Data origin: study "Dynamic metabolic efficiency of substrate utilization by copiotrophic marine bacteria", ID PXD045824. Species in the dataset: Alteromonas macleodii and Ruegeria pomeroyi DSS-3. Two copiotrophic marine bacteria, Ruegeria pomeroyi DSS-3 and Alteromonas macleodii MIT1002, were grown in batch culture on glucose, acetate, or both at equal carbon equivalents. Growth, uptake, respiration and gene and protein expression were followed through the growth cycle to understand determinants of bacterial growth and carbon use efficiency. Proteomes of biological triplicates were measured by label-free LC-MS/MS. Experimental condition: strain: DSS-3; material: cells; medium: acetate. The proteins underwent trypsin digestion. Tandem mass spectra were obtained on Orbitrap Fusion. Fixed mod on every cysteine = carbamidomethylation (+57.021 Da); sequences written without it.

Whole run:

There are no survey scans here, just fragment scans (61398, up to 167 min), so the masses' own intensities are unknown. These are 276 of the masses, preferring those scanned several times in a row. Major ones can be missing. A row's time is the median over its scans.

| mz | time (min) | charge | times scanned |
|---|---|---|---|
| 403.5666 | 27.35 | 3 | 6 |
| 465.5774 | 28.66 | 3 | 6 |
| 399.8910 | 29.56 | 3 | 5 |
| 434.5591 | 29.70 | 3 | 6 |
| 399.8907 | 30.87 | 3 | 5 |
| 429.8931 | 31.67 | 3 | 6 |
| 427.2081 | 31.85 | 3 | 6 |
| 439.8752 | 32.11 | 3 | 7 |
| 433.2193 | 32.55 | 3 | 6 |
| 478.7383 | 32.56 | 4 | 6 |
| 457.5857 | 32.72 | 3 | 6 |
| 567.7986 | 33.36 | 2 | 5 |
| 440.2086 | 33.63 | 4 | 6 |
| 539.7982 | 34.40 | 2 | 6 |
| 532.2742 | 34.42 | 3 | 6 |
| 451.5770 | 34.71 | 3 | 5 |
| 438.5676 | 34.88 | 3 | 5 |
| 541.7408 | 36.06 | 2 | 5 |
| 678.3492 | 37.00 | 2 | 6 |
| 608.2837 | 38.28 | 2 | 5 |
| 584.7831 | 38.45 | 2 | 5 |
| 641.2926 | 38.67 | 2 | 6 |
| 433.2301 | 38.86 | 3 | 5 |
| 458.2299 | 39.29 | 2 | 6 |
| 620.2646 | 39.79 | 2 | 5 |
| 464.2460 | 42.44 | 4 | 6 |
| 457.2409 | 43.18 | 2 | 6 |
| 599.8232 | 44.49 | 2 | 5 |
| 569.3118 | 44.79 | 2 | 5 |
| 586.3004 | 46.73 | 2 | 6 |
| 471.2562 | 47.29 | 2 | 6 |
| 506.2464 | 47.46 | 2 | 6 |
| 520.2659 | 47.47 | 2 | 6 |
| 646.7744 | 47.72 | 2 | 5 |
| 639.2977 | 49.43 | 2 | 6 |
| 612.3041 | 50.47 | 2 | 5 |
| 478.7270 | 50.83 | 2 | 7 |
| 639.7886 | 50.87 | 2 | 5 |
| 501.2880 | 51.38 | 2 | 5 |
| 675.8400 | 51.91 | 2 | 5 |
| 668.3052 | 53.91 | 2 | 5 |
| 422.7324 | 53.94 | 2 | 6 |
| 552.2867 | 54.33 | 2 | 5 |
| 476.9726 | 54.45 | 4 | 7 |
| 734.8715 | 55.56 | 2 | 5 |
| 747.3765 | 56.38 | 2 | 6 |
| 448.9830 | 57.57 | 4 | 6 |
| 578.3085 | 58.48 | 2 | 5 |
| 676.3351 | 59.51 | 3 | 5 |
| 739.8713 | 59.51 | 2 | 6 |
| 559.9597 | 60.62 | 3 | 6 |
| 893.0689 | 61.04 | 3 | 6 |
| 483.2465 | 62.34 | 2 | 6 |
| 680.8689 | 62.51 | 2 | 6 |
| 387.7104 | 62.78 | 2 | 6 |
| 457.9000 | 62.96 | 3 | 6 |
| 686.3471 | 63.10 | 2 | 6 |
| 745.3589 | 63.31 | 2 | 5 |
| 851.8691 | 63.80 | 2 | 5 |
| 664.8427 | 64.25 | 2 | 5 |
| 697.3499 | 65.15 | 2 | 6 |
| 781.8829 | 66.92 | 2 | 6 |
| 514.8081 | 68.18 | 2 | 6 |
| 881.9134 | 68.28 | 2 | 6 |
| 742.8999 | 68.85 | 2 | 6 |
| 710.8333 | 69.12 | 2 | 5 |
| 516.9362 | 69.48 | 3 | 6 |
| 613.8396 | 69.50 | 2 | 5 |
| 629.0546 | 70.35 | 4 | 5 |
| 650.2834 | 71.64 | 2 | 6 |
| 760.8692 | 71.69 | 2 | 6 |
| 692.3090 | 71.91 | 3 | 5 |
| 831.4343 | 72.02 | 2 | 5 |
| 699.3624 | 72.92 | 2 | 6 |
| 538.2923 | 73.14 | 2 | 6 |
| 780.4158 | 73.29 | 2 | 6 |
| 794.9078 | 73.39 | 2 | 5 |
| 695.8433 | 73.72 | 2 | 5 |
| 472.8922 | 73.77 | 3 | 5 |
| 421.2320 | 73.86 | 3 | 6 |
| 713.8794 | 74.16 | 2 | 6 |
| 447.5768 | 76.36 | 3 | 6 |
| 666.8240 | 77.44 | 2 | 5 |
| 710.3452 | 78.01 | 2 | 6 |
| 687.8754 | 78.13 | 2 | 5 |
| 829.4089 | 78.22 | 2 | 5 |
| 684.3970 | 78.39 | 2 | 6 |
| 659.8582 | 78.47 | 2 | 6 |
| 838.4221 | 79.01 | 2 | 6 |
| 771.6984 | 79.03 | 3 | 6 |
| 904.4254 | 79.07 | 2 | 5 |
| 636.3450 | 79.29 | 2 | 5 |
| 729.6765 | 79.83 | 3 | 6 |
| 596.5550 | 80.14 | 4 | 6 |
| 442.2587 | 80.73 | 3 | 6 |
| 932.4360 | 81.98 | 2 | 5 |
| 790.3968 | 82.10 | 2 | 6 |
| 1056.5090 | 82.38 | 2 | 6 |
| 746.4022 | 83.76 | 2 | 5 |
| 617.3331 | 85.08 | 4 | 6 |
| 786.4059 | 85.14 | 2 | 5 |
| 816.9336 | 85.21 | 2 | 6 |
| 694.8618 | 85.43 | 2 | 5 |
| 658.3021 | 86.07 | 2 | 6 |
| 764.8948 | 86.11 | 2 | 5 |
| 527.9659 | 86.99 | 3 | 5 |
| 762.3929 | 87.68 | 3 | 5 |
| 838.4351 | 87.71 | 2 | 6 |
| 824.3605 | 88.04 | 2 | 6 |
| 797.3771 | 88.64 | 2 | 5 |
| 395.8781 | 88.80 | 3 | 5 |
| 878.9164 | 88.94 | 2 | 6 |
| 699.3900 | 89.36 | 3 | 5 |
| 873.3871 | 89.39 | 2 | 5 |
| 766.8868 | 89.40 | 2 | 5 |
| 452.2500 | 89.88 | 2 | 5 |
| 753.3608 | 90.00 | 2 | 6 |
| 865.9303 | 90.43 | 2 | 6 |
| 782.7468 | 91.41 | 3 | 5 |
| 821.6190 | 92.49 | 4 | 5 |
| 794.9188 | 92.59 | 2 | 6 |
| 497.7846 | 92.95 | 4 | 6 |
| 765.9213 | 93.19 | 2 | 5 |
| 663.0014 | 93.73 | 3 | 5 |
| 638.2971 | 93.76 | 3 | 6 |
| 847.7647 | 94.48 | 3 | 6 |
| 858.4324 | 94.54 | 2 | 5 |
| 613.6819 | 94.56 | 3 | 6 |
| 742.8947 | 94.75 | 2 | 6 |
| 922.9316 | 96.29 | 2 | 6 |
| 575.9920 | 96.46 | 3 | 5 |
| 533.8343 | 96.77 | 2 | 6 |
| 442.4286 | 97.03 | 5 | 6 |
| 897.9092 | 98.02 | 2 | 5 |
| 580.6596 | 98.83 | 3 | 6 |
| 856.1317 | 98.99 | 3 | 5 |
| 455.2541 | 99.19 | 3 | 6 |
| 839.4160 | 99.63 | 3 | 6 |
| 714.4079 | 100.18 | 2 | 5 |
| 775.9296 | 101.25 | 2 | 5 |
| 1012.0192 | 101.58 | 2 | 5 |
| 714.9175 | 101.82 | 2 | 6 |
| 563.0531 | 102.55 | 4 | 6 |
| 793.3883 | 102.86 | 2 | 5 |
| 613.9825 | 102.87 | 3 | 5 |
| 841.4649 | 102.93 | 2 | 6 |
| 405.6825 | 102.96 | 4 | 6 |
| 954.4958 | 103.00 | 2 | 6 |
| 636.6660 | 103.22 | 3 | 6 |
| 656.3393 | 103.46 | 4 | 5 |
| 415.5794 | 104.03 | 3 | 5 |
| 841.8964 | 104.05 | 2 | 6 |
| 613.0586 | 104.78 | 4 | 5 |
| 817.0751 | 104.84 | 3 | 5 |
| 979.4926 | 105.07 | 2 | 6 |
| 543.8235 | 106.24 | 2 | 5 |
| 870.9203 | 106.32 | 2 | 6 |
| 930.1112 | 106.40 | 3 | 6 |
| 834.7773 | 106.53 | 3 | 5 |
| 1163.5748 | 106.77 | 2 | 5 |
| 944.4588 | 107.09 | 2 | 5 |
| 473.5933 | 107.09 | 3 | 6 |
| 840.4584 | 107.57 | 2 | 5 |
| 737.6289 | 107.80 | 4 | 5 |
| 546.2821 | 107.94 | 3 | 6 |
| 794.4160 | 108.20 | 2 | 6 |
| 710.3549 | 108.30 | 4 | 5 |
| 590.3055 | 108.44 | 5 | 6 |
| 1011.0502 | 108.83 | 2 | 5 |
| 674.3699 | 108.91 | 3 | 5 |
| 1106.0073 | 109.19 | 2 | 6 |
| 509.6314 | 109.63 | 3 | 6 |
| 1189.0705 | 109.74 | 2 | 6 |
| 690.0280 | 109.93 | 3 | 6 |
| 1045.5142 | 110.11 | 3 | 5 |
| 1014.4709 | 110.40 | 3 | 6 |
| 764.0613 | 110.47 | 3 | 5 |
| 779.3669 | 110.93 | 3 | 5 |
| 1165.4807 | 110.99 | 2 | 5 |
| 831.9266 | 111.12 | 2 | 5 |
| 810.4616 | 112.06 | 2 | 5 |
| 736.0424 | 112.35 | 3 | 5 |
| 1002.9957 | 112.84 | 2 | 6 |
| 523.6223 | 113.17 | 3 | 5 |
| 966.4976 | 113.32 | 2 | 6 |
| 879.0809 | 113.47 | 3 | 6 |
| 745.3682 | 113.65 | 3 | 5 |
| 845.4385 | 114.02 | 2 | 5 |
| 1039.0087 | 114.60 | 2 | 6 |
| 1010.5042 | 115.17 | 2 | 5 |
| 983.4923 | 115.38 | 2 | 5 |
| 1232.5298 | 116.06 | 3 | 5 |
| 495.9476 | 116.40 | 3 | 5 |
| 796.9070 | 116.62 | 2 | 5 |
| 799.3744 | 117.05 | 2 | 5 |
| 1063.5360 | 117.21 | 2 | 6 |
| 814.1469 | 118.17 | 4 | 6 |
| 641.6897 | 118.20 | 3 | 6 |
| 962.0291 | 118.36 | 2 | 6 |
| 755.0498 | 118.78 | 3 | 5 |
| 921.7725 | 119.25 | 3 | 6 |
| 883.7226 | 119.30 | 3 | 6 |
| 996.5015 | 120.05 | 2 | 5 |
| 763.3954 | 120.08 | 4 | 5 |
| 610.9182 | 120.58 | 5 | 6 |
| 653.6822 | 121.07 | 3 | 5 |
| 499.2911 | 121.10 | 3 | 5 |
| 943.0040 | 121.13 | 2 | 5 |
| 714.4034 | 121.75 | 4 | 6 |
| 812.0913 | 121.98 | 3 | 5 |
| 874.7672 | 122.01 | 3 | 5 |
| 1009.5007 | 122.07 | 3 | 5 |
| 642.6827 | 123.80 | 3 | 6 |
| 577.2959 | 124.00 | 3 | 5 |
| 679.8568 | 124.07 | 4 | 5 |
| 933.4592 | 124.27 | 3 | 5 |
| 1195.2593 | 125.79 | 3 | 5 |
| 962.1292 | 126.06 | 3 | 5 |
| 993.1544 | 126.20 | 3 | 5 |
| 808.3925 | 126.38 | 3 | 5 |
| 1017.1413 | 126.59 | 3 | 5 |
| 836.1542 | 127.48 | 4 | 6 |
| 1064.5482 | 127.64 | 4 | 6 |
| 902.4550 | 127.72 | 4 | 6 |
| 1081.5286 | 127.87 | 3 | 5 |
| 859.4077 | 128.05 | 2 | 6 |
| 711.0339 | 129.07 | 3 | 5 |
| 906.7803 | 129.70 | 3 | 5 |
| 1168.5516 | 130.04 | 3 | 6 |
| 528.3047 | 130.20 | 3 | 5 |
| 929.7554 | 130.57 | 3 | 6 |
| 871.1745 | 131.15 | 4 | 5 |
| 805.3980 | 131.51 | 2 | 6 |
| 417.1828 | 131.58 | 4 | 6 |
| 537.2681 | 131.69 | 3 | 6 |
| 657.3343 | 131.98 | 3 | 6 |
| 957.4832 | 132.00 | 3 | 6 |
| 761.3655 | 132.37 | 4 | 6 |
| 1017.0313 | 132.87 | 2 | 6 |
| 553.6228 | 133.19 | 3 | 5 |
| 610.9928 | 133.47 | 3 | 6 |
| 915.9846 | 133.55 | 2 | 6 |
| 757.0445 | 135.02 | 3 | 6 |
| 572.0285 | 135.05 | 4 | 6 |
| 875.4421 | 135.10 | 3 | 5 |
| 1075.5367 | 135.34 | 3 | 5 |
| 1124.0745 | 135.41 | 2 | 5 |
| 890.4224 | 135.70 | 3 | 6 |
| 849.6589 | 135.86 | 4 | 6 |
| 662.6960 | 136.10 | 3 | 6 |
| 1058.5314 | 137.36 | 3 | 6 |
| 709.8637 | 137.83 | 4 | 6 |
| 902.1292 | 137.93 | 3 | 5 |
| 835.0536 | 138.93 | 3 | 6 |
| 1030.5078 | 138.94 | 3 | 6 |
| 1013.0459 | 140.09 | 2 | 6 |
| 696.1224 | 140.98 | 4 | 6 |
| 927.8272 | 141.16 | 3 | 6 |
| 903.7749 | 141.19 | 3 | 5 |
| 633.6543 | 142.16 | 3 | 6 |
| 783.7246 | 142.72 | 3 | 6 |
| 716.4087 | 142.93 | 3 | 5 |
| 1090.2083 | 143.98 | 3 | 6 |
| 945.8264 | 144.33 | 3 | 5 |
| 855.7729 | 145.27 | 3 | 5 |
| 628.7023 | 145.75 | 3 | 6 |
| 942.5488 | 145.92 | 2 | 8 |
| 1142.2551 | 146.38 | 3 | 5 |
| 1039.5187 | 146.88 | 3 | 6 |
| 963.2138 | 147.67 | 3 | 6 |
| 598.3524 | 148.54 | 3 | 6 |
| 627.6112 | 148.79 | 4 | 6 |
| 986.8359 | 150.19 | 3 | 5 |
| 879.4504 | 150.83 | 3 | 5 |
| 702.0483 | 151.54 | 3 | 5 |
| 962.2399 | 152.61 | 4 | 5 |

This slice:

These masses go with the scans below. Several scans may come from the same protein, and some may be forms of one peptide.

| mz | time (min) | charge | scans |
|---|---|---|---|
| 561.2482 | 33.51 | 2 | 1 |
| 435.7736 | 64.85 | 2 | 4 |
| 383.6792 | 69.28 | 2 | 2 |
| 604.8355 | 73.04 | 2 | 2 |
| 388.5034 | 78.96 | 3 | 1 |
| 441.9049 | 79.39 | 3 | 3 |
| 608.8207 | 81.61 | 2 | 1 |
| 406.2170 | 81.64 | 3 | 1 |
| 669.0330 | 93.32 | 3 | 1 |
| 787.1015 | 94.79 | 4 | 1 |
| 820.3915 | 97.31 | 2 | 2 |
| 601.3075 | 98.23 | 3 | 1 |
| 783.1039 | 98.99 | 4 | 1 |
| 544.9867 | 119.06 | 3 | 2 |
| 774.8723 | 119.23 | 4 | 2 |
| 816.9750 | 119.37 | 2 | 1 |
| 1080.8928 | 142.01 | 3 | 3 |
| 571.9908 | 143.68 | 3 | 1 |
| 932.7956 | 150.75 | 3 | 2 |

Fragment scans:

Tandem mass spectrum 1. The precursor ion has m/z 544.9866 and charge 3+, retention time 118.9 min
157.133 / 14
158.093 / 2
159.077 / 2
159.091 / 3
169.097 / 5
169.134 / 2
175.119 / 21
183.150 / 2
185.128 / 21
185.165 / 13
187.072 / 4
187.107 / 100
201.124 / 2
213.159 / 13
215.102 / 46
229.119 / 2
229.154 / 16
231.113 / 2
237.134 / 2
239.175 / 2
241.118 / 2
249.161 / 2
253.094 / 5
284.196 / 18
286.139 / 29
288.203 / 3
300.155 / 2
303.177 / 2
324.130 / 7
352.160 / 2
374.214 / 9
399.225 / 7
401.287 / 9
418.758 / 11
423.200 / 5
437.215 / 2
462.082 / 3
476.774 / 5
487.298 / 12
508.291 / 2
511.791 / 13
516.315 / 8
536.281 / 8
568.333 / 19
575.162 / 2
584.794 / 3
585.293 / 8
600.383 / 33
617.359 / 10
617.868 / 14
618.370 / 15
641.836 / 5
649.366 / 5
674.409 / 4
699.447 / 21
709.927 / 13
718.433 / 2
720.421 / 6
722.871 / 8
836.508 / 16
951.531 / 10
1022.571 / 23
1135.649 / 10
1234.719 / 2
Putative peptide: DVALVIADHVLLAQR [almost certain]
From: Thiamine-phosphate pyrophosphorylase, putative (SPO2056, Q5LRR9)
What each peak is:
157.13 → int AL-CO
158.09 → y1-NH3
159.08 → int AD-CO
175.12 → y1
185.13 → int AL
185.17 → int LV-CO
187.07 → int AD
187.11 → a2
213.16 → int LV
215.10 → b2
237.13 → int HV
253.09 → int DH
284.20 → int VAL
286.14 → b3
300.16 → int IAD
303.18 → y2
324.13 → int ADH
352.16 → int DHV
374.21 → y3
399.23 → b4
418.76 → y7++
423.20 → int ADHV
437.22 → int IADH
487.30 → y4
511.79 → y9++
568.33 → y10++
600.38 → y5
617.87 → y11++
618.37 → y11++ 13C
674.41 → y12++
699.45 → y6
709.93 → y13++
836.51 → y7
951.53 → y8
1022.57 → y9
1135.65 → y10
1234.72 → y11

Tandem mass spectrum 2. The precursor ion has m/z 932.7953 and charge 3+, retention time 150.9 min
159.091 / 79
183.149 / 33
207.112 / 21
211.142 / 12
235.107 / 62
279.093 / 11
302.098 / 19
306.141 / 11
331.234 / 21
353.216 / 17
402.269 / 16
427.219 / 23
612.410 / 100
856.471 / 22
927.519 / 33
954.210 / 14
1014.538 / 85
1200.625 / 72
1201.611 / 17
Putative peptide: SFAPITDFFGVGDEIWSAEDPLAALK [highly likely]
From: Thiamine-phosphate pyrophosphorylase, putative (SPO2056, Q5LRR9)
What each peak is:
159.09 → immonium W
183.15 → int PI-CO
207.11 → a2
211.14 → int PI
235.11 → b2
302.10 → int GDE
306.14 → b3
331.23 → y3
353.22 → int PLAA
402.27 → y4
427.22 → int PITD
612.41 → y6
856.47 → y8
927.52 → y9
1014.54 → y10
1200.63 → y11

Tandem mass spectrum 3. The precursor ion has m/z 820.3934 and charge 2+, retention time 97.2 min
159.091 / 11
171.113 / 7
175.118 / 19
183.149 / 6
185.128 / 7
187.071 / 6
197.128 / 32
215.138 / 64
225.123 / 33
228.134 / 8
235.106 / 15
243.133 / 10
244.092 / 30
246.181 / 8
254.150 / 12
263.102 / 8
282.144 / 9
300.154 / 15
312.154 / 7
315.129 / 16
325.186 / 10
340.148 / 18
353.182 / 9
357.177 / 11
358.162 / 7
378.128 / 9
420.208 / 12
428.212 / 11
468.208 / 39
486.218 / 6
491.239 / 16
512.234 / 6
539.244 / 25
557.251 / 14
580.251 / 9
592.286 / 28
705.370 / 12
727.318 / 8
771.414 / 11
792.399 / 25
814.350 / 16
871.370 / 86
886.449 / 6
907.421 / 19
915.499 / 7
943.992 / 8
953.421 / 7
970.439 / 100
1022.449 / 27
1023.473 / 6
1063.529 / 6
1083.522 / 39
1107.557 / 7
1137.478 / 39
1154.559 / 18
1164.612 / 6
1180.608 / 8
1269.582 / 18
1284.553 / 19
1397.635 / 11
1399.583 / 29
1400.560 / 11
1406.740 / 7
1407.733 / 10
Putative peptide: ELGADAIVGSFCGTSR [almost certain]
From: Thiamine-phosphate pyrophosphorylase, putative (SPO2056, Q5LRR9)
What each peak is:
171.11 → int LG
175.12 → y1
185.13 → int AI
187.07 → int AD
215.14 → a2
225.12 → b2-H2O
235.11 → int SF
243.13 → b2
244.09 → int GAD
282.14 → b3-H2O
300.15 → b3
315.13 → int GADA
353.18 → b4-H2O
357.18 → int LGAD
468.21 → b5-H2O
486.22 → b5
539.24 → b6-H2O
557.25 → b6
580.25 → y5
727.32 → y6
814.35 → y7
871.37 → y8
970.44 → y9
1083.52 → y10
1154.56 → y11
1269.58 → y12
1397.64 → y14
Apparently also in the isolation window: ELDFDDDSLTANMR/2 at m/z 821.35, with b3 358.16, y4 491.24, y5 592.29, y6 705.37, y7 792.40, y9 1022.45, y10 1137.48, y11 1284.55, y12 1399.58

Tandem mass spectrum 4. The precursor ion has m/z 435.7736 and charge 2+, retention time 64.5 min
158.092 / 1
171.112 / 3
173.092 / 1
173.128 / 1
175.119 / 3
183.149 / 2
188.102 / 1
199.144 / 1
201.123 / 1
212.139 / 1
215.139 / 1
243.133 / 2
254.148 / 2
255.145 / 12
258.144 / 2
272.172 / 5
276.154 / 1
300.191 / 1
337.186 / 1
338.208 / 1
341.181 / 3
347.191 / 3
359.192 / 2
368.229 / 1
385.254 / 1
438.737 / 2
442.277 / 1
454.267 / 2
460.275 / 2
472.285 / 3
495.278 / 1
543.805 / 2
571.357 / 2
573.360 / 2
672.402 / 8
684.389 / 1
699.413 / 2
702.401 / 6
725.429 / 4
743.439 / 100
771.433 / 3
Putative peptide: unknown

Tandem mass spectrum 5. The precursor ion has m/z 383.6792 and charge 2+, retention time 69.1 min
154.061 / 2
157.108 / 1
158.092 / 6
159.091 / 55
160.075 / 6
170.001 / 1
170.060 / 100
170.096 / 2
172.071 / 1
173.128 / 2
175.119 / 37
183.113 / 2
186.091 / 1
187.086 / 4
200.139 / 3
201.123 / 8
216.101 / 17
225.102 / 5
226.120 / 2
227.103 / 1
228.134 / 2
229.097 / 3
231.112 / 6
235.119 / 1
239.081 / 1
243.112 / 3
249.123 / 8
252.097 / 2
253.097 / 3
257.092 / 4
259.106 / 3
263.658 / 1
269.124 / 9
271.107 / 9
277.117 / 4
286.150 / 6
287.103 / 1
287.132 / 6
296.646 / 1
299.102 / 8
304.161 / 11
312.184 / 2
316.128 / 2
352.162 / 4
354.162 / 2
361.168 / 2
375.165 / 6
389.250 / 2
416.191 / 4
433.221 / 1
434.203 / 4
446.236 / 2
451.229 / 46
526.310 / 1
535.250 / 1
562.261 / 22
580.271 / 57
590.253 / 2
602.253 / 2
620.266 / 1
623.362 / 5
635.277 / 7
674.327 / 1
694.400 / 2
Putative peptide: unassigned

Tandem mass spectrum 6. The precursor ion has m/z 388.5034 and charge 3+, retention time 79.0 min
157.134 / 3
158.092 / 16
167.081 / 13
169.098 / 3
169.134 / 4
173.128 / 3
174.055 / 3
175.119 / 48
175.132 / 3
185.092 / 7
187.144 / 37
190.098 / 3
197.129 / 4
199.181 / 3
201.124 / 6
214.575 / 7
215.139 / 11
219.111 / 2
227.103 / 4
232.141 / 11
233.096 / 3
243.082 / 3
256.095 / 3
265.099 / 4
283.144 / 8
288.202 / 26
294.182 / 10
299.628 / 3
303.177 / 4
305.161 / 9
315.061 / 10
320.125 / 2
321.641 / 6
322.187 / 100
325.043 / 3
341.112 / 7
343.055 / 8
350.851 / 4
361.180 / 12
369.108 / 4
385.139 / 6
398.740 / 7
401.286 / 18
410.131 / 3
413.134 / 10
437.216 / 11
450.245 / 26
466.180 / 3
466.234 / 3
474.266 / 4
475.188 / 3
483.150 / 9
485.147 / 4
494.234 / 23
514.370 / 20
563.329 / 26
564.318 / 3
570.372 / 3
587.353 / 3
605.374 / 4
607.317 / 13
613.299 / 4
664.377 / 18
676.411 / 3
Putative peptide: [+42.0106]-METEEAGAAGR [more likely than not]
From: TetR/AcrR family transcriptional regulator (HW564_18135, A0A850LL74), if the peptide is right
What each peak is:
158.09 → y1-NH3
174.06 → b1
175.12 → y1
232.14 → y2
303.18 → y3
613.30 → y7-H2O

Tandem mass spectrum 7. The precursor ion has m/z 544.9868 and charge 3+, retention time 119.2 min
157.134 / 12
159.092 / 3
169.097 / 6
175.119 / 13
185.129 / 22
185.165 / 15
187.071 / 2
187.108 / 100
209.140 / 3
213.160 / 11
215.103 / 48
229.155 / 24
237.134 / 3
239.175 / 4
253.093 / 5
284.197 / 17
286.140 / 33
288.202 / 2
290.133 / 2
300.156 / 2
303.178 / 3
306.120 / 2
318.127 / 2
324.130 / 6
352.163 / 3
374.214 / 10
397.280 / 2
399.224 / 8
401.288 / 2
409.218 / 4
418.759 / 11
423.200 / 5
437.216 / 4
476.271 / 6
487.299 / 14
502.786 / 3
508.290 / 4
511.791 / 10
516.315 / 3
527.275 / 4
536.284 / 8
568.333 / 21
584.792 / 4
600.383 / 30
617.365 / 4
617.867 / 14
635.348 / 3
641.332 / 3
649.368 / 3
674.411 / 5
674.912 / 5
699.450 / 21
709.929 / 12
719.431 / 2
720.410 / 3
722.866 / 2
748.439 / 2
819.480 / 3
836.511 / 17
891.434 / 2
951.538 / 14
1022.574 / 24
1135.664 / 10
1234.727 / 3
The same precursor as scan 1 and at about the same time. Shared peaks include that scan's y9, y9++, y10, y10++, y11, y11++, y12++ and y13++.
Putative peptide: DVALVIADHVLLAQR [almost certain]
From: Thiamine-phosphate pyrophosphorylase, putative (SPO2056, Q5LRR9)
What each peak is:
157.13 → int AL-CO
175.12 → y1
185.13 → int AL
185.17 → int LV-CO
187.07 → int AD
187.11 → a2
209.14 → int HV-CO
213.16 → int LV
215.10 → b2
237.13 → int HV
253.09 → int DH
284.20 → int VAL
286.14 → b3
300.16 → int IAD
303.18 → y2
324.13 → int ADH
352.16 → int DHV
374.21 → y3
397.28 → int ALVI
399.22 → b4
418.76 → y7++
423.20 → int ADHV
437.22 → int IADH
476.27 → y8++
487.30 → y4
502.79 → y9-H2O++
511.79 → y9++
568.33 → y10++
600.38 → y5
617.87 → y11++
674.41 → y12++
674.91 → y12++ 13C
699.45 → y6
709.93 → y13++
819.48 → y7-NH3
836.51 → y7
951.54 → y8
1022.57 → y9
1135.66 → y10
1234.73 → y11

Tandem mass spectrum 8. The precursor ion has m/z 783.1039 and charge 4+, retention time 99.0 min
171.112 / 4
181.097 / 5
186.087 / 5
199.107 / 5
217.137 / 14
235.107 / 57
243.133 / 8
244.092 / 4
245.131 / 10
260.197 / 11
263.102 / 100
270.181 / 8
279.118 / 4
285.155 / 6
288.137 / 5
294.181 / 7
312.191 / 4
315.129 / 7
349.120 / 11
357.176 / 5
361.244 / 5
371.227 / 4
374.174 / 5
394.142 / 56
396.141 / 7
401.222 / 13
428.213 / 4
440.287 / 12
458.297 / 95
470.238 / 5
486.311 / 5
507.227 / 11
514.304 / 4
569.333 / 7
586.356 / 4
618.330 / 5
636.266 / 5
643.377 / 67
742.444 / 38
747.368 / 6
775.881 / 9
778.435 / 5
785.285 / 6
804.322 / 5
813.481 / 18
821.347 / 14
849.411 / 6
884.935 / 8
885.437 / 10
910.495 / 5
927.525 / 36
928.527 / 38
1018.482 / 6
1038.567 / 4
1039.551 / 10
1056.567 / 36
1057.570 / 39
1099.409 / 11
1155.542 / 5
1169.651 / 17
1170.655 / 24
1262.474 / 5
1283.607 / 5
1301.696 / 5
Putative peptide: HDGMSAGEAGADYVAFGPIGAHGLDDGSVAER [highly likely]
From: Thiamine-phosphate pyrophosphorylase, putative (SPO2056, Q5LRR9)
What each peak is:
618.33 → y6
747.37 → y15++
775.88 → y16++
785.29 → b8
849.41 → y17++
884.94 → y18++
885.44 → y18++ 13C
1018.48 → y10
1099.41 → b12
1155.54 → y11
1262.47 → b13
1283.61 → y13
Apparently also in the isolation window: DFMLENAVGQPTIK/2 at m/z 781.90, with y2 260.20, b2 263.10, y3 361.24, b3 394.14, y4 458.30, b4 507.23, y5 586.36, b5 636.27, y6 643.38, y7 742.44, y8 813.48, b7 821.35, y9 927.53, y10 1056.57, y11 1169.65

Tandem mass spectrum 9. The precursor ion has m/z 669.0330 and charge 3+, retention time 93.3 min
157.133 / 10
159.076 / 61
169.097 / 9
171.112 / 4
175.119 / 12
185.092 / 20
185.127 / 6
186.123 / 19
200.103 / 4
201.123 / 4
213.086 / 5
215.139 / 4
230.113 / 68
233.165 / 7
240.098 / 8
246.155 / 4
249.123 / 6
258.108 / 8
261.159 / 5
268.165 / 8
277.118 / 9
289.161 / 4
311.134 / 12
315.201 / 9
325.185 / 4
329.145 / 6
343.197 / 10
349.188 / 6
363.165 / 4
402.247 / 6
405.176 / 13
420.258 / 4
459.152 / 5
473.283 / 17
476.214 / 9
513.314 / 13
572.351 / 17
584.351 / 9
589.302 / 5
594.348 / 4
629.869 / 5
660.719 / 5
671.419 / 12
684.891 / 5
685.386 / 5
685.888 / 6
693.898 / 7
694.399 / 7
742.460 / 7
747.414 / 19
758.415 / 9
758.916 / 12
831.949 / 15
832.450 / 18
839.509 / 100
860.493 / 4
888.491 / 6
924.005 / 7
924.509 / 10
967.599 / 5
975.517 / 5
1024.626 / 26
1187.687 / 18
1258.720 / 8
Putative peptide: SAALFEQAYGKPAVVALNR [almost certain]
From: Oxidoreductase, FAD-binding protein (SPO0642, Q5LVQ8)
What each peak is:
157.13 → int AL-CO
159.08 → b2
169.10 → int PA
171.11 → int AV
175.12 → y1
185.13 → int AL
186.12 → int GK
200.10 → int QA
230.11 → b3
233.17 → int LF-CO
240.10 → int EQ-H2O
249.12 → int FE-CO
258.11 → int EQ
261.16 → int LF
268.17 → int PAV
277.12 → int FE
289.16 → y2
311.13 → int EQA-H2O
315.20 → a4
325.19 → b4-H2O
329.15 → int EQA
343.20 → b4
349.19 → int YGK
363.17 → int QAY
402.25 → y3
405.18 → int FEQ
420.26 → y8++
473.28 → y4
476.21 → int FEQA
572.35 → y5
594.35 → y11++
629.87 → y12++
671.42 → y6
685.39 → y13-NH3++
685.89 → y13-NH3++ 13C
693.90 → y13++
694.40 → y13++ 13C
742.46 → y7
758.42 → y14++
758.92 → y14++ 13C
831.95 → y15++
832.45 → y15++ 13C
839.51 → y8
888.49 → y16++
924.01 → y17++
924.51 → y17++ 13C
967.60 → y9
1024.63 → y10
1187.69 → y11
1258.72 → y12

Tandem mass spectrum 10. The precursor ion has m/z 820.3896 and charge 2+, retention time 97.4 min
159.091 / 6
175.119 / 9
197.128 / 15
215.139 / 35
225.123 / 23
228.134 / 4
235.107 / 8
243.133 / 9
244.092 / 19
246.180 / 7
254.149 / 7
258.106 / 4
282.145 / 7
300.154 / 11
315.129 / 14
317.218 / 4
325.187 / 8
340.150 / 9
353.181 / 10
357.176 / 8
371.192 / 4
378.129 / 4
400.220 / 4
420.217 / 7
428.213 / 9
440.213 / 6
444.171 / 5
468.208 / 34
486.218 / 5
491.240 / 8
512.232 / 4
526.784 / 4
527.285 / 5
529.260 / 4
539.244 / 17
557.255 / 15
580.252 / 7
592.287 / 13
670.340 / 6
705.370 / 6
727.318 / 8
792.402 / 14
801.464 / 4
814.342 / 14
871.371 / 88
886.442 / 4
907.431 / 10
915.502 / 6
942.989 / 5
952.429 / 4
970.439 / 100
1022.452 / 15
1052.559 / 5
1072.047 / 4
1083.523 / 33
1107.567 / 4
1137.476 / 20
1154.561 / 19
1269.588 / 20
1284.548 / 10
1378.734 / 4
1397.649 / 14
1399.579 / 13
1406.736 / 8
The same precursor as scan 3 and at about the same time. Shared peaks include that scan's y6, y7, y8, y9, y10, y11, y12 and y14.
Putative peptide: ELGADAIVGSFCGTSR [almost certain]
From: Thiamine-phosphate pyrophosphorylase, putative (SPO2056, Q5LRR9)
What each peak is:
175.12 → y1
215.14 → a2
225.12 → b2-H2O
235.11 → int SF
243.13 → b2
244.09 → int GAD
258.11 → int ADA
282.15 → b3-H2O
300.15 → b3
315.13 → int GADA
353.18 → b4-H2O
357.18 → int LGAD
371.19 → b4
420.22 → y4
468.21 → b5-H2O
486.22 → b5
529.26 → a6
539.24 → b6-H2O
557.26 → b6
580.25 → y5
670.34 → b7
727.32 → y6
814.34 → y7
871.37 → y8
952.43 → y9-H2O
970.44 → y9
1083.52 → y10
1154.56 → y11
1269.59 → y12
1397.65 → y14
Apparently also in the isolation window: ELDFDDDSLTANMR/2 at m/z 821.35, with y4 491.24, y5 592.29, y6 705.37, y7 792.40, y8 907.43, y9 1022.45, y10 1137.48, y11 1284.55, y12 1399.58

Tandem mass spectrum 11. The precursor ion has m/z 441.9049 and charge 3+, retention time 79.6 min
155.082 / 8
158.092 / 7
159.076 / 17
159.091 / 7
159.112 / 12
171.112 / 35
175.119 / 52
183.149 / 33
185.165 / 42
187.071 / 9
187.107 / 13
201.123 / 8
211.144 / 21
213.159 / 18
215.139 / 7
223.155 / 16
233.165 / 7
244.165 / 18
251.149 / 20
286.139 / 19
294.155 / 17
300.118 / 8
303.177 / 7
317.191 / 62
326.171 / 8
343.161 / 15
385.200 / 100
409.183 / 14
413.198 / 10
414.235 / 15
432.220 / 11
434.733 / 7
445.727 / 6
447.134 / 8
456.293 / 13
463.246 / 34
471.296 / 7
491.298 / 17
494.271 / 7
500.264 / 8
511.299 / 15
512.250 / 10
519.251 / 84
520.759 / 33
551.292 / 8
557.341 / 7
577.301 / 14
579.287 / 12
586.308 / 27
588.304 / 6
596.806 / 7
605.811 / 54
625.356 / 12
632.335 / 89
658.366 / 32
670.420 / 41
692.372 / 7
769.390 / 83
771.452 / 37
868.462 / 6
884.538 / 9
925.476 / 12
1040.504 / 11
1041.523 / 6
Putative peptide: LGLDGVHLSDAAR [almost certain]
From: Thiamine-phosphate pyrophosphorylase, putative (SPO2056, Q5LRR9)
What each peak is:
158.09 → y1-NH3
159.08 → int DA-CO
171.11 → b2
175.12 → y1
187.07 → int DA
201.12 → int LS
223.16 → int HL-CO
251.15 → int HL
286.14 → int GLD
294.16 → int GVH
317.19 → y3
343.16 → int GLDG
385.20 → y7++
409.18 → int DGVH
432.22 → y4
434.73 → y8++
463.25 → y9++
512.25 → y10-NH3++
519.25 → y5
520.76 → y10++
577.30 → y11++
596.81 → y12-H2O++
605.81 → y12++
632.34 → y6
692.37 → b7
769.39 → y7
868.46 → y8
925.48 → y9
1040.50 → y10

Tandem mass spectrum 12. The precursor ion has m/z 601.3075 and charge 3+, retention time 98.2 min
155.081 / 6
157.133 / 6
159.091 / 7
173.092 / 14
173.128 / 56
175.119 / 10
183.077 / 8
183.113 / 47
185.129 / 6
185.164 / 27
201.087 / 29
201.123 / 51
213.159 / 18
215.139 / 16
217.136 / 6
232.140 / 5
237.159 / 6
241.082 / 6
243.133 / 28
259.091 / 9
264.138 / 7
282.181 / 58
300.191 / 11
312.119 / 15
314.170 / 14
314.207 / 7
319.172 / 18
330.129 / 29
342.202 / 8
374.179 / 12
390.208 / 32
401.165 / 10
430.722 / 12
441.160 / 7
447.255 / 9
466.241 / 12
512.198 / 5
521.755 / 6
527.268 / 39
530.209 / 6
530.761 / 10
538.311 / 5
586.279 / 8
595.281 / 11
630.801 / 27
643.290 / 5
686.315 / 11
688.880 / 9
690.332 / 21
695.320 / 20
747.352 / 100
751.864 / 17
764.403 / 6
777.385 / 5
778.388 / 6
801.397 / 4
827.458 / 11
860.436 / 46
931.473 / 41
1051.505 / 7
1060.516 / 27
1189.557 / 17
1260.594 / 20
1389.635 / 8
Putative peptide: VTVLEAEEALGYHASGR [almost certain]
From: Oxidoreductase, FAD-binding protein (SPO0642, Q5LVQ8)
What each peak is:
157.13 → int AL-CO
173.09 → int EA-CO
173.13 → a2
175.12 → y1
183.08 → int EA-H2O
183.11 → b2-H2O
185.13 → int AL
185.16 → int VL-CO
201.09 → int EA
201.12 → b2
213.16 → int VL
215.14 → int LE-CO
232.14 → y2
241.08 → int EE-H2O
243.13 → int LE
259.09 → int EE
264.14 → y5++
282.18 → b3-H2O
300.19 → b3
312.12 → int EAE-H2O
314.17 → int LEA
314.21 → int TVL
319.17 → y3
330.13 → int EAE
342.20 → int VLE
374.18 → y7++
390.21 → y4
401.17 → int AEEA
430.72 → y8++
466.24 → y9++
521.76 → y10-H2O++
527.27 → y5
530.76 → y10++
586.28 → y11-H2O++
595.28 → y11++
630.80 → y12++
686.32 → y13-H2O++
690.33 → y6
695.32 → y13++
747.35 → y7
751.86 → y14++
801.40 → y15++
860.44 → y8
931.47 → y9
1060.52 → y10
1189.56 → y11
1260.59 → y12
1389.64 → y13

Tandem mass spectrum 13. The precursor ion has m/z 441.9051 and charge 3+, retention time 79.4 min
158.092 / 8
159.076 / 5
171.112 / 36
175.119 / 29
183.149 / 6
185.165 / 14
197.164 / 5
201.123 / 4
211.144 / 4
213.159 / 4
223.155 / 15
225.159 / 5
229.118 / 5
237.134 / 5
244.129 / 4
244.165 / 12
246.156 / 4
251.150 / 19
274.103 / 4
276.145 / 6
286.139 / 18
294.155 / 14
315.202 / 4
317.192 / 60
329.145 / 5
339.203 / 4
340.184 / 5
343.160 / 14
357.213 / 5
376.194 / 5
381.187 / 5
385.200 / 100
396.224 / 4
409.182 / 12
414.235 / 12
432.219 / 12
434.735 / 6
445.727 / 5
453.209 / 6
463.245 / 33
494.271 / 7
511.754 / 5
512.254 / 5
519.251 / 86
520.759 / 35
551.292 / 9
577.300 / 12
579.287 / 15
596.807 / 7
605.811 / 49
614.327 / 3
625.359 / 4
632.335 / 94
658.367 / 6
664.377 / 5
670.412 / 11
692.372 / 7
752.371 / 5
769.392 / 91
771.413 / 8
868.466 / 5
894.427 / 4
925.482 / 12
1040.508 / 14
The same precursor as scan 11 and at about the same time. Recurring here: that scan's y8, y8++, y9, y9++, y10, y10++, y11++ and y12++.
Putative peptide: LGLDGVHLSDAAR [almost certain]
From: Thiamine-phosphate pyrophosphorylase, putative (SPO2056, Q5LRR9)
What each peak is:
158.09 → y1-NH3
171.11 → b2
175.12 → y1
201.12 → int LS
223.16 → int HL-CO
229.12 → int LD
237.13 → int VH
246.16 → y2
251.15 → int HL
274.10 → int SDA
286.14 → int GLD
294.16 → int GVH
317.19 → y3
343.16 → int GLDG
376.19 → y7-H2O++
385.20 → y7++
409.18 → int DGVH
432.22 → y4
434.74 → y8++
453.21 → int HLSD
463.25 → y9++
511.75 → y10-H2O++
512.25 → y10-H2O++ 13C
519.25 → y5
520.76 → y10++
577.30 → y11++
596.81 → y12-H2O++
605.81 → y12++
614.33 → y6-H2O
632.34 → y6
664.38 → a7
692.37 → b7
752.37 → y7-NH3
769.39 → y7
868.47 → y8
925.48 → y9
1040.51 → y10

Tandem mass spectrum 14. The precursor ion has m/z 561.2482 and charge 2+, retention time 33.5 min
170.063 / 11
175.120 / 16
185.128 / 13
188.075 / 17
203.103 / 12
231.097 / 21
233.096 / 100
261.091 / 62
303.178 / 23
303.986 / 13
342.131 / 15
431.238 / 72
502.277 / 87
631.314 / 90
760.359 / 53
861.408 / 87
Putative peptide: METEEAGAAGR [almost certain]
From: TetR/AcrR family transcriptional regulator (HW564_18135, A0A850LL74)
What each peak is:
175.12 → y1
203.10 → int ET-CO
231.10 → int ET
233.10 → a2
261.09 → b2
303.18 → y3
431.24 → y5
502.28 → y6
631.31 → y7
760.36 → y8
861.41 → y9

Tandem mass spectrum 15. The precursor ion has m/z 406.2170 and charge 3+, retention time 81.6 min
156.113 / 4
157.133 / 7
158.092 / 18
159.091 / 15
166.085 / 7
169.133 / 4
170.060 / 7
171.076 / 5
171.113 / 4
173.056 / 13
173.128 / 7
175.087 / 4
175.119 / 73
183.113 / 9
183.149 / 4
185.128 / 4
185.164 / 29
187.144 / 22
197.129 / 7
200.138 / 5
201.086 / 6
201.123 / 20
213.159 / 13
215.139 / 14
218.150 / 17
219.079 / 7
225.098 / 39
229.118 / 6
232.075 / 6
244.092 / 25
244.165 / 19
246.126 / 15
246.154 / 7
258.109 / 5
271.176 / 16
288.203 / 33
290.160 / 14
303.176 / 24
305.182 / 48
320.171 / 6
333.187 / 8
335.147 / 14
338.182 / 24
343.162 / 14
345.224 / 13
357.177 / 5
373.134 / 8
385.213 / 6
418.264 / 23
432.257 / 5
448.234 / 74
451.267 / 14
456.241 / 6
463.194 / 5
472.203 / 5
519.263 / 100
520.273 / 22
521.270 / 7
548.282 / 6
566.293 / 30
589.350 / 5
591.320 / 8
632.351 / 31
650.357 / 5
Putative peptide: VLDGAEIACIR [almost certain]
From: Thiamine-phosphate pyrophosphorylase, putative (SPO2056, Q5LRR9)
What each peak is:
158.09 → y1-NH3
175.12 → y1
185.16 → a2
213.16 → b2
244.09 → int DGA
258.11 → int GAE
271.18 → y2-NH3
288.20 → y2
357.18 → int LDGA
373.13 → int DGAE
385.21 → b4
448.23 → y3
456.24 → b5
519.26 → y4
632.35 → y5
Apparently also in the isolation window: HSLIDMTISAK/3 at m/z 405.88, with y2 218.15, b2 225.10, y3 305.18, b3 338.18, y4 418.26, b4 451.27, b5 566.29, y6 650.36

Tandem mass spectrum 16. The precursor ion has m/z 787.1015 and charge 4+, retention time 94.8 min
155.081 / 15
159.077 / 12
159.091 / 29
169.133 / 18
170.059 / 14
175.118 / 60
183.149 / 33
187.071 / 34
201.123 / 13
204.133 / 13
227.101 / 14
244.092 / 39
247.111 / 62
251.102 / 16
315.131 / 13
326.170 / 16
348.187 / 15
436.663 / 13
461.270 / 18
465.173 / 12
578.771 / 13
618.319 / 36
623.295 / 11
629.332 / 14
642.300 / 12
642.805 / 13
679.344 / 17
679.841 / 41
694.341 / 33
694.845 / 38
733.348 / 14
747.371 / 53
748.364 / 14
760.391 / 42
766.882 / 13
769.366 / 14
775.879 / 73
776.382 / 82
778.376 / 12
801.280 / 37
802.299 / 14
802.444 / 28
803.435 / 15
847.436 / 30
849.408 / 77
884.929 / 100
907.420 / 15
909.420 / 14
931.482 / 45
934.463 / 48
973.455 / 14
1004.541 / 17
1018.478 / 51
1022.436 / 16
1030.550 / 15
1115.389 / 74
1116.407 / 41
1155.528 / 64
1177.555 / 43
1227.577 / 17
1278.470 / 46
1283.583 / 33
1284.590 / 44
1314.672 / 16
Compared with scan 8, this peptide measures about 15.99 Da heavier. The peaks in common include that scan's y6, y10, y11, y13, y15++, y16++, y17++ and y18++. Moved by the same mass: scan 8's b8 to 801.28, b12 to 1115.39, b13 to 1278.47.
Putative peptide: HDGM[+15.9949]SAGEAGADYVAFGPIGAHGLDDGSVAER [highly likely]
From: Thiamine-phosphate pyrophosphorylase, putative (SPO2056, Q5LRR9)
What each peak is:
155.08 → int GP
159.08 → int SA
175.12 → y1
187.07 → int GE
244.09 → int GAD
315.13 → int GEAG
436.66 → b9++
465.17 → b10++
618.32 → y6
642.30 → y13++
642.81 → y13++ 13C
733.35 → y7
747.37 → y15++
766.88 → y16-H2O++
775.88 → y16++
776.38 → y16++ 13C
801.28 → b8
849.41 → y17++
884.93 → y18++
934.46 → y19++
1018.48 → y10
1115.39 → b12
1155.53 → y11
1278.47 → b13
1283.58 → y13
1284.59 → y13 13C

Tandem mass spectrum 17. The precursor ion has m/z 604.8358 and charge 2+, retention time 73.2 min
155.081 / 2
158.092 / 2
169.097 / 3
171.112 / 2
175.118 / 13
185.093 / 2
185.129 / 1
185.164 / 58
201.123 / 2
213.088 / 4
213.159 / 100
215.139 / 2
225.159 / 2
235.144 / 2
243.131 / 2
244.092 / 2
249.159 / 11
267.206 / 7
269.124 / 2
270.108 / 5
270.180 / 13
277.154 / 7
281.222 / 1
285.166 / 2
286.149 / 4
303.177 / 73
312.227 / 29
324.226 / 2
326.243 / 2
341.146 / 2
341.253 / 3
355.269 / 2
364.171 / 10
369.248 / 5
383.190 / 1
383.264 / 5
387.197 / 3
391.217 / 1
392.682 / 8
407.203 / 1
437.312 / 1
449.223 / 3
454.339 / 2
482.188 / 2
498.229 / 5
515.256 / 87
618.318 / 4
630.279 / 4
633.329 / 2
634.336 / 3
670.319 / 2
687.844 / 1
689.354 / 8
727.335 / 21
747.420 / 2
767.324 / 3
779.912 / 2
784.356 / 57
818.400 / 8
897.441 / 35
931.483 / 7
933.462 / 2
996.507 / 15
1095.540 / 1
Putative peptide: VLVLGPDPDQR [almost certain]
From: Oxidoreductase, FAD-binding protein (SPO0642, Q5LVQ8)
What each peak is:
155.08 → int GP
158.09 → y1-NH3
171.11 → int LG
175.12 → y1
185.09 → int PD-CO
185.16 → a2
213.09 → int PD
213.16 → b2
244.09 → int DQ
270.11 → int GPD
270.18 → int VLG
285.17 → y2-H2O
286.15 → y2-NH3
303.18 → y2
312.23 → b3
326.24 → int LVL
341.15 → int PDQ
364.17 → y6++
383.19 → int LGPD
383.26 → int LVLG
392.68 → y7++
449.22 → y8++
498.23 → y4-NH3
515.26 → y4
630.28 → y5
727.34 → y6
767.32 → y7-NH3
784.36 → y7
897.44 → y8
996.51 → y9
Apparently also in the isolation window: IYIEAGSGIER/2 at m/z 604.32, with b2 277.15, y6 618.32, y7 689.35, y8 818.40, y9 931.48

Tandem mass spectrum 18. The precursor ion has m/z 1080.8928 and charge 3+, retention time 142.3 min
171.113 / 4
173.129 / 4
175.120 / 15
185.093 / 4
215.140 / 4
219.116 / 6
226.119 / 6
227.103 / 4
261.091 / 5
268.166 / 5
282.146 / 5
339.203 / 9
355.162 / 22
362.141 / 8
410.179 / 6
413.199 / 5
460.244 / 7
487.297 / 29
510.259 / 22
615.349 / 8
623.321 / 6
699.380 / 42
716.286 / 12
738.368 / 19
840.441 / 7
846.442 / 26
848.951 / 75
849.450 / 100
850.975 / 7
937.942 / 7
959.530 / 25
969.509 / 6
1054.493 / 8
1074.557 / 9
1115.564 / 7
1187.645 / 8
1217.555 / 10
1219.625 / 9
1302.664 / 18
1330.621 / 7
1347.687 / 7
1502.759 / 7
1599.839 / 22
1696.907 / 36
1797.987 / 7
Putative peptide: METPEQPQLYLITPPSIDLDLFPDQLAR [highly likely]
From: Thiamine-phosphate pyrophosphorylase, putative (SPO2056, Q5LRR9)
What each peak is:
175.12 → y1
185.09 → int PS
215.14 → int IT
226.12 → int QP
227.10 → int PE
261.09 → b2
282.15 → int PPS
339.20 → int PQL
355.16 → int PEQ
362.14 → b3
487.30 → y4
510.26 → int PPSID
615.35 → int PQLYL
699.38 → y6
716.29 → b6
840.44 → y15-NH3++
846.44 → y7
848.95 → y15++
849.45 → y15++ 13C
959.53 → y8
1054.49 → b9
1074.56 → y9
1187.65 → y10
1217.56 → b10
1302.66 → y11
1330.62 → b11
1502.76 → y13
1599.84 → y14
1696.91 → y15

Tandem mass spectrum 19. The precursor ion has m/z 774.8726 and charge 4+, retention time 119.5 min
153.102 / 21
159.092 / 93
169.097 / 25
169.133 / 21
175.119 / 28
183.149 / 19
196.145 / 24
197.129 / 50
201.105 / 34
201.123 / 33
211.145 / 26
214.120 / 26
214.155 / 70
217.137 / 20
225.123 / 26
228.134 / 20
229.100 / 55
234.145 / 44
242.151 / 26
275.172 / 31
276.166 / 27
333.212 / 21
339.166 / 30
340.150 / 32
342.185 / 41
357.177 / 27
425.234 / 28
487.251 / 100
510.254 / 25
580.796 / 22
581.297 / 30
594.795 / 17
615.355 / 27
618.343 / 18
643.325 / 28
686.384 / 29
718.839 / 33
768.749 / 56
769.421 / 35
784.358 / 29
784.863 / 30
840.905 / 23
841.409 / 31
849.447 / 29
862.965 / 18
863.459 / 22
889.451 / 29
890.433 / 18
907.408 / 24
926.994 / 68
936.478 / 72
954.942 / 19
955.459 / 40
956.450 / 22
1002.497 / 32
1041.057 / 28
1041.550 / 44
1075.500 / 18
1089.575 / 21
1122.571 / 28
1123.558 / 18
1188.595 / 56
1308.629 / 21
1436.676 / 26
Putative peptide: IPAPGGHDLSGWPMLMGAGESWYAKPDAGK [highly likely]
From: Oxidoreductase, FAD-binding protein (SPO0642, Q5LVQ8)
What each peak is:
159.09 → immonium W
183.15 → a2
211.15 → b2
275.17 → y3
342.19 → int PML
425.23 → y8++
487.25 → y5
594.80 → b12++
615.36 → y6
643.33 → b13++
686.38 → y7
718.84 → y14++
784.36 → y15++
784.86 → y15++ 13C
840.91 → y16++
841.41 → y16++ 13C
849.45 → y8
954.94 → y18++
1002.50 → b11
1122.57 → y10
1188.60 → b12
1308.63 → y12
1436.68 → y14
Apparently also in the isolation window: QIDIGAALQSHVQTELGEVVSK/3 at m/z 774.75, with y2 234.15, b2 242.15, y3 333.21, b3 357.18, y6 618.34, y10 1089.58

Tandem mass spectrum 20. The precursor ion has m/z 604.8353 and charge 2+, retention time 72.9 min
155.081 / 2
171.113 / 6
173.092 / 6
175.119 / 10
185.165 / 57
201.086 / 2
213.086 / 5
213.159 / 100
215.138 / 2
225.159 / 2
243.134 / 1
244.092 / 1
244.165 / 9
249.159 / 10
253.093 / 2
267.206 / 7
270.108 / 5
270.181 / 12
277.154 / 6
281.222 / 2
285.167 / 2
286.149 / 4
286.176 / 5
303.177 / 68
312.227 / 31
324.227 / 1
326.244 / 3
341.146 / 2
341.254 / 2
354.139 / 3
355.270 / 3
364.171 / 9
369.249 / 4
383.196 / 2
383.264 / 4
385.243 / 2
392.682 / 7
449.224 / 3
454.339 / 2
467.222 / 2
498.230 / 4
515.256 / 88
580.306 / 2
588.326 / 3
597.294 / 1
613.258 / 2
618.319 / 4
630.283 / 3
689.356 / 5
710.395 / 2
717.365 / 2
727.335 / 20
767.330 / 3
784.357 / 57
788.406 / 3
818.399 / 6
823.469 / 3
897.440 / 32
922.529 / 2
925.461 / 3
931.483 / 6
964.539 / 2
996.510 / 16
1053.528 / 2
Same precursor as scan 17 and at about the same time. The peaks in common include scan 17's y5, y6, y6++, y7, y7++, y8, y8++ and y9.
Putative peptide: VLVLGPDPDQR [almost certain]
From: Oxidoreductase, FAD-binding protein (SPO0642, Q5LVQ8)
What each peak is:
155.08 → int GP
171.11 → int LG
175.12 → y1
185.17 → a2
213.09 → int PD
213.16 → b2
244.09 → int DQ
270.11 → int GPD
270.18 → int VLG
285.17 → y2-H2O
286.15 → y2-NH3
303.18 → y2
312.23 → b3
326.24 → int LVL
341.15 → int PDQ
364.17 → y6++
383.26 → int LVLG
392.68 → y7++
449.22 → y8++
498.23 → y4-NH3
515.26 → y4
613.26 → y5-NH3
630.28 → y5
727.34 → y6
767.33 → y7-NH3
784.36 → y7
897.44 → y8
996.51 → y9
Apparently also in the isolation window: IYIEAGSGIER/2 at m/z 604.32, with b2 277.15, y6 618.32, y7 689.36, y8 818.40, y9 931.48

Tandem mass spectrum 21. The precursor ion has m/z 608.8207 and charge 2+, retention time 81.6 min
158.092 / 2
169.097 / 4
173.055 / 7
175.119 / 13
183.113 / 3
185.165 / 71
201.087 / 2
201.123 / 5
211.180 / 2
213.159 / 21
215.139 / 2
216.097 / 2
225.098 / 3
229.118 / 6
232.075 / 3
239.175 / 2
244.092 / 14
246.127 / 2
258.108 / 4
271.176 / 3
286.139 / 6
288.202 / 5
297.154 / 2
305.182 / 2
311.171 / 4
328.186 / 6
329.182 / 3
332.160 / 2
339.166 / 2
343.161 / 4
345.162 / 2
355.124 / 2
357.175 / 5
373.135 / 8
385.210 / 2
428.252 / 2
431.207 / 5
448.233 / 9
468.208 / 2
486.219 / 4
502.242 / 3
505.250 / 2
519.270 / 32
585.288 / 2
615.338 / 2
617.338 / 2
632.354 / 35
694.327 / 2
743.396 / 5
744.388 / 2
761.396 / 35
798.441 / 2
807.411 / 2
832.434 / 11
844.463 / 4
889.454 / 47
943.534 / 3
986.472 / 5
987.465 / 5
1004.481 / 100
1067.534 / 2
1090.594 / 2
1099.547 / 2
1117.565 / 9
Same neutral mass as scan 15, in a different charge state and at about the same time. Shared peaks include scan 15's b2, b4, y1, y2, y3, y4 and y5.
Putative peptide: VLDGAEIACIR [almost certain]
From: Thiamine-phosphate pyrophosphorylase, putative (SPO2056, Q5LRR9)
What each peak is:
158.09 → y1-NH3
173.06 → int DG
175.12 → y1
185.17 → a2
201.09 → int AE
201.12 → int LD-CO
213.16 → b2
229.12 → int LD
232.08 → int AC
244.09 → int DGA
258.11 → int GAE
271.18 → y2-NH3
286.14 → int LDG
288.20 → y2
328.19 → b3
357.18 → int LDGA
373.14 → int DGAE
385.21 → b4
431.21 → y3-NH3
448.23 → y3
502.24 → y4-NH3
519.27 → y4
585.29 → b6
632.35 → y5
761.40 → y6
832.43 → y7
889.45 → y8
986.47 → y9-H2O
1004.48 → y9
1099.55 → y10-H2O
1117.57 → y10
Apparently also in the isolation window: VSQNHQLIPAYLGAANHGNGLTR/4 at m/z 608.57, with y6 617.34, b6 694.33, b7 807.41, y11 1067.53

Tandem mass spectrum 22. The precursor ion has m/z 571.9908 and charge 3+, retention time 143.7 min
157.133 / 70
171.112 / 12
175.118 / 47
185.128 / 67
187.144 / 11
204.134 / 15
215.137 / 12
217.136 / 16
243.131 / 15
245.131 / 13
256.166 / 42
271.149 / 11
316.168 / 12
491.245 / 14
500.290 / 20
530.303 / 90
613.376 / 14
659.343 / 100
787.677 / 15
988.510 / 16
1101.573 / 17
Putative peptide: ALALMILDTLEGQGLR [almost certain]
From: TetR/AcrR family transcriptional regulator (HW564_18135, A0A850LL74)
What each peak is:
157.13 → a2
171.11 → int GL
175.12 → y1
185.13 → b2
187.14 → int TL-CO
215.14 → int TL
217.14 → int LM-CO
243.13 → int LE
245.13 → int LM
256.17 → b3
316.17 → int ALM
500.29 → b5
530.30 → y5
613.38 → b6
659.34 → y6
988.51 → y9
1101.57 → y10

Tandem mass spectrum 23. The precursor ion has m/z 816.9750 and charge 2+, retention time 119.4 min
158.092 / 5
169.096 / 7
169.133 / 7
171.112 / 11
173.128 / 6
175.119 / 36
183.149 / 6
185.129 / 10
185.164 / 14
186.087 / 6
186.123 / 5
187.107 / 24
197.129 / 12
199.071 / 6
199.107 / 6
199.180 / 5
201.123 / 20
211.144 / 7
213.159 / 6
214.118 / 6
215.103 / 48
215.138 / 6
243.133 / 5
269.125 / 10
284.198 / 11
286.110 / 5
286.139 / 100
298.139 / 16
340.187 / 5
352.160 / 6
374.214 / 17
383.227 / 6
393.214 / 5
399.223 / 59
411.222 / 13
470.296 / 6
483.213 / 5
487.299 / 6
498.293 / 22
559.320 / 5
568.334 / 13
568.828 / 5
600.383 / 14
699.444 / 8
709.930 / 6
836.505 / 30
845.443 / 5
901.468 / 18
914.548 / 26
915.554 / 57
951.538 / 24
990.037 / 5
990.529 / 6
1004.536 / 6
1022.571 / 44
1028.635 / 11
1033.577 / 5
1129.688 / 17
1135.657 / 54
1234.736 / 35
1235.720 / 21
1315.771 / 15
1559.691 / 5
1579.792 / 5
The same neutral mass as scan 1, in a different charge state and at about the same time. Recurring here: that scan's y6, y7, y8, y9, y10, y10++, y11 and y13++.
Putative peptide: DVALVIADHVLLAQR [almost certain]
From: Thiamine-phosphate pyrophosphorylase, putative (SPO2056, Q5LRR9)
What each peak is:
158.09 → y1-NH3
171.11 → int VA
175.12 → y1
185.13 → int AL
185.16 → int LV-CO
187.11 → a2
213.16 → int LV
215.10 → b2
284.20 → int VAL
286.14 → b3
352.16 → int DHV
374.21 → y3
399.22 → b4
470.30 → a5
487.30 → y4
498.29 → b5
559.32 → y10-H2O++
568.33 → y10++
600.38 → y5
699.44 → y6
709.93 → y13++
836.51 → y7
951.54 → y8
1022.57 → y9
1033.58 → b10
1135.66 → y10
1234.74 → y11

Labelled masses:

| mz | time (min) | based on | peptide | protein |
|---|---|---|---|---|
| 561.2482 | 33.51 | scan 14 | METEEAGAAGR | TetR/AcrR family transcriptional regulator (A0A850LL74) |
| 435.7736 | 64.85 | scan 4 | unassigned | - |
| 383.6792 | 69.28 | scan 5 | unassigned | - |
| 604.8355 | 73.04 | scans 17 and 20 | VLVLGPDPDQR | Oxidoreductase, FAD-binding protein (Q5LVQ8) |
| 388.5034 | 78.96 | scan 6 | [+42.0106]-METEEAGAAGR (uncertain) | TetR/AcrR family transcriptional regulator (A0A850LL74), if the peptide is right |
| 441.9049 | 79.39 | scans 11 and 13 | LGLDGVHLSDAAR | Thiamine-phosphate pyrophosphorylase, putative (Q5LRR9) |
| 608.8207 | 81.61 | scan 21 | VLDGAEIACIR | Thiamine-phosphate pyrophosphorylase, putative (Q5LRR9) |
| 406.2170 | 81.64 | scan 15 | VLDGAEIACIR | Thiamine-phosphate pyrophosphorylase, putative (Q5LRR9) |
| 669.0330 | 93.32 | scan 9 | SAALFEQAYGKPAVVALNR | Oxidoreductase, FAD-binding protein (Q5LVQ8) |
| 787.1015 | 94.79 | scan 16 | HDGM[+15.9949]SAGEAGADYVAFGPIGAHGLDDGSVAER | Thiamine-phosphate pyrophosphorylase, putative (Q5LRR9) |
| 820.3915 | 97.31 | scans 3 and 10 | ELGADAIVGSFCGTSR | Thiamine-phosphate pyrophosphorylase, putative (Q5LRR9) |
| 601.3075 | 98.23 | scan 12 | VTVLEAEEALGYHASGR | Oxidoreductase, FAD-binding protein (Q5LVQ8) |
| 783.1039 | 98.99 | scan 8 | HDGMSAGEAGADYVAFGPIGAHGLDDGSVAER | Thiamine-phosphate pyrophosphorylase, putative (Q5LRR9) |
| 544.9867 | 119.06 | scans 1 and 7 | DVALVIADHVLLAQR | Thiamine-phosphate pyrophosphorylase, putative (Q5LRR9) |
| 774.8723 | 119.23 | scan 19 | IPAPGGHDLSGWPMLMGAGESWYAKPDAGK | Oxidoreductase, FAD-binding protein (Q5LVQ8) |
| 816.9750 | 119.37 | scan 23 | DVALVIADHVLLAQR | Thiamine-phosphate pyrophosphorylase, putative (Q5LRR9) |
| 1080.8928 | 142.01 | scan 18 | METPEQPQLYLITPPSIDLDLFPDQLAR | Thiamine-phosphate pyrophosphorylase, putative (Q5LRR9) |
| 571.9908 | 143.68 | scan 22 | ALALMILDTLEGQGLR | TetR/AcrR family transcriptional regulator (A0A850LL74) |
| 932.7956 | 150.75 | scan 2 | SFAPITDFFGVGDEIWSAEDPLAALK | Thiamine-phosphate pyrophosphorylase, putative (Q5LRR9) |

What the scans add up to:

- Scans 1, 2, 3, 7, 8, 10, 11, 13, 15, 16, 18, 21 and 23: 7 peptides of Thiamine-phosphate pyrophosphorylase, putative (SPO2056, Q5LRR9). These scans cover residues 1-39, 65-92, 100-147 and 174-199 of its 206 residues.
- Scans 9, 12, 17, 19 and 20: 4 peptides of Oxidoreductase, FAD-binding protein (SPO0642, Q5LVQ8). These scans cover residues 26-61, 213-242 and 298-308 of its 356 residues.
- Scans 14 and 22: 2 peptides of TetR/AcrR family transcriptional regulator (HW564_18135, A0A850LL74). These scans cover residues 1-11 and 159-174 of its 216 residues. Scan 6 may belong here too.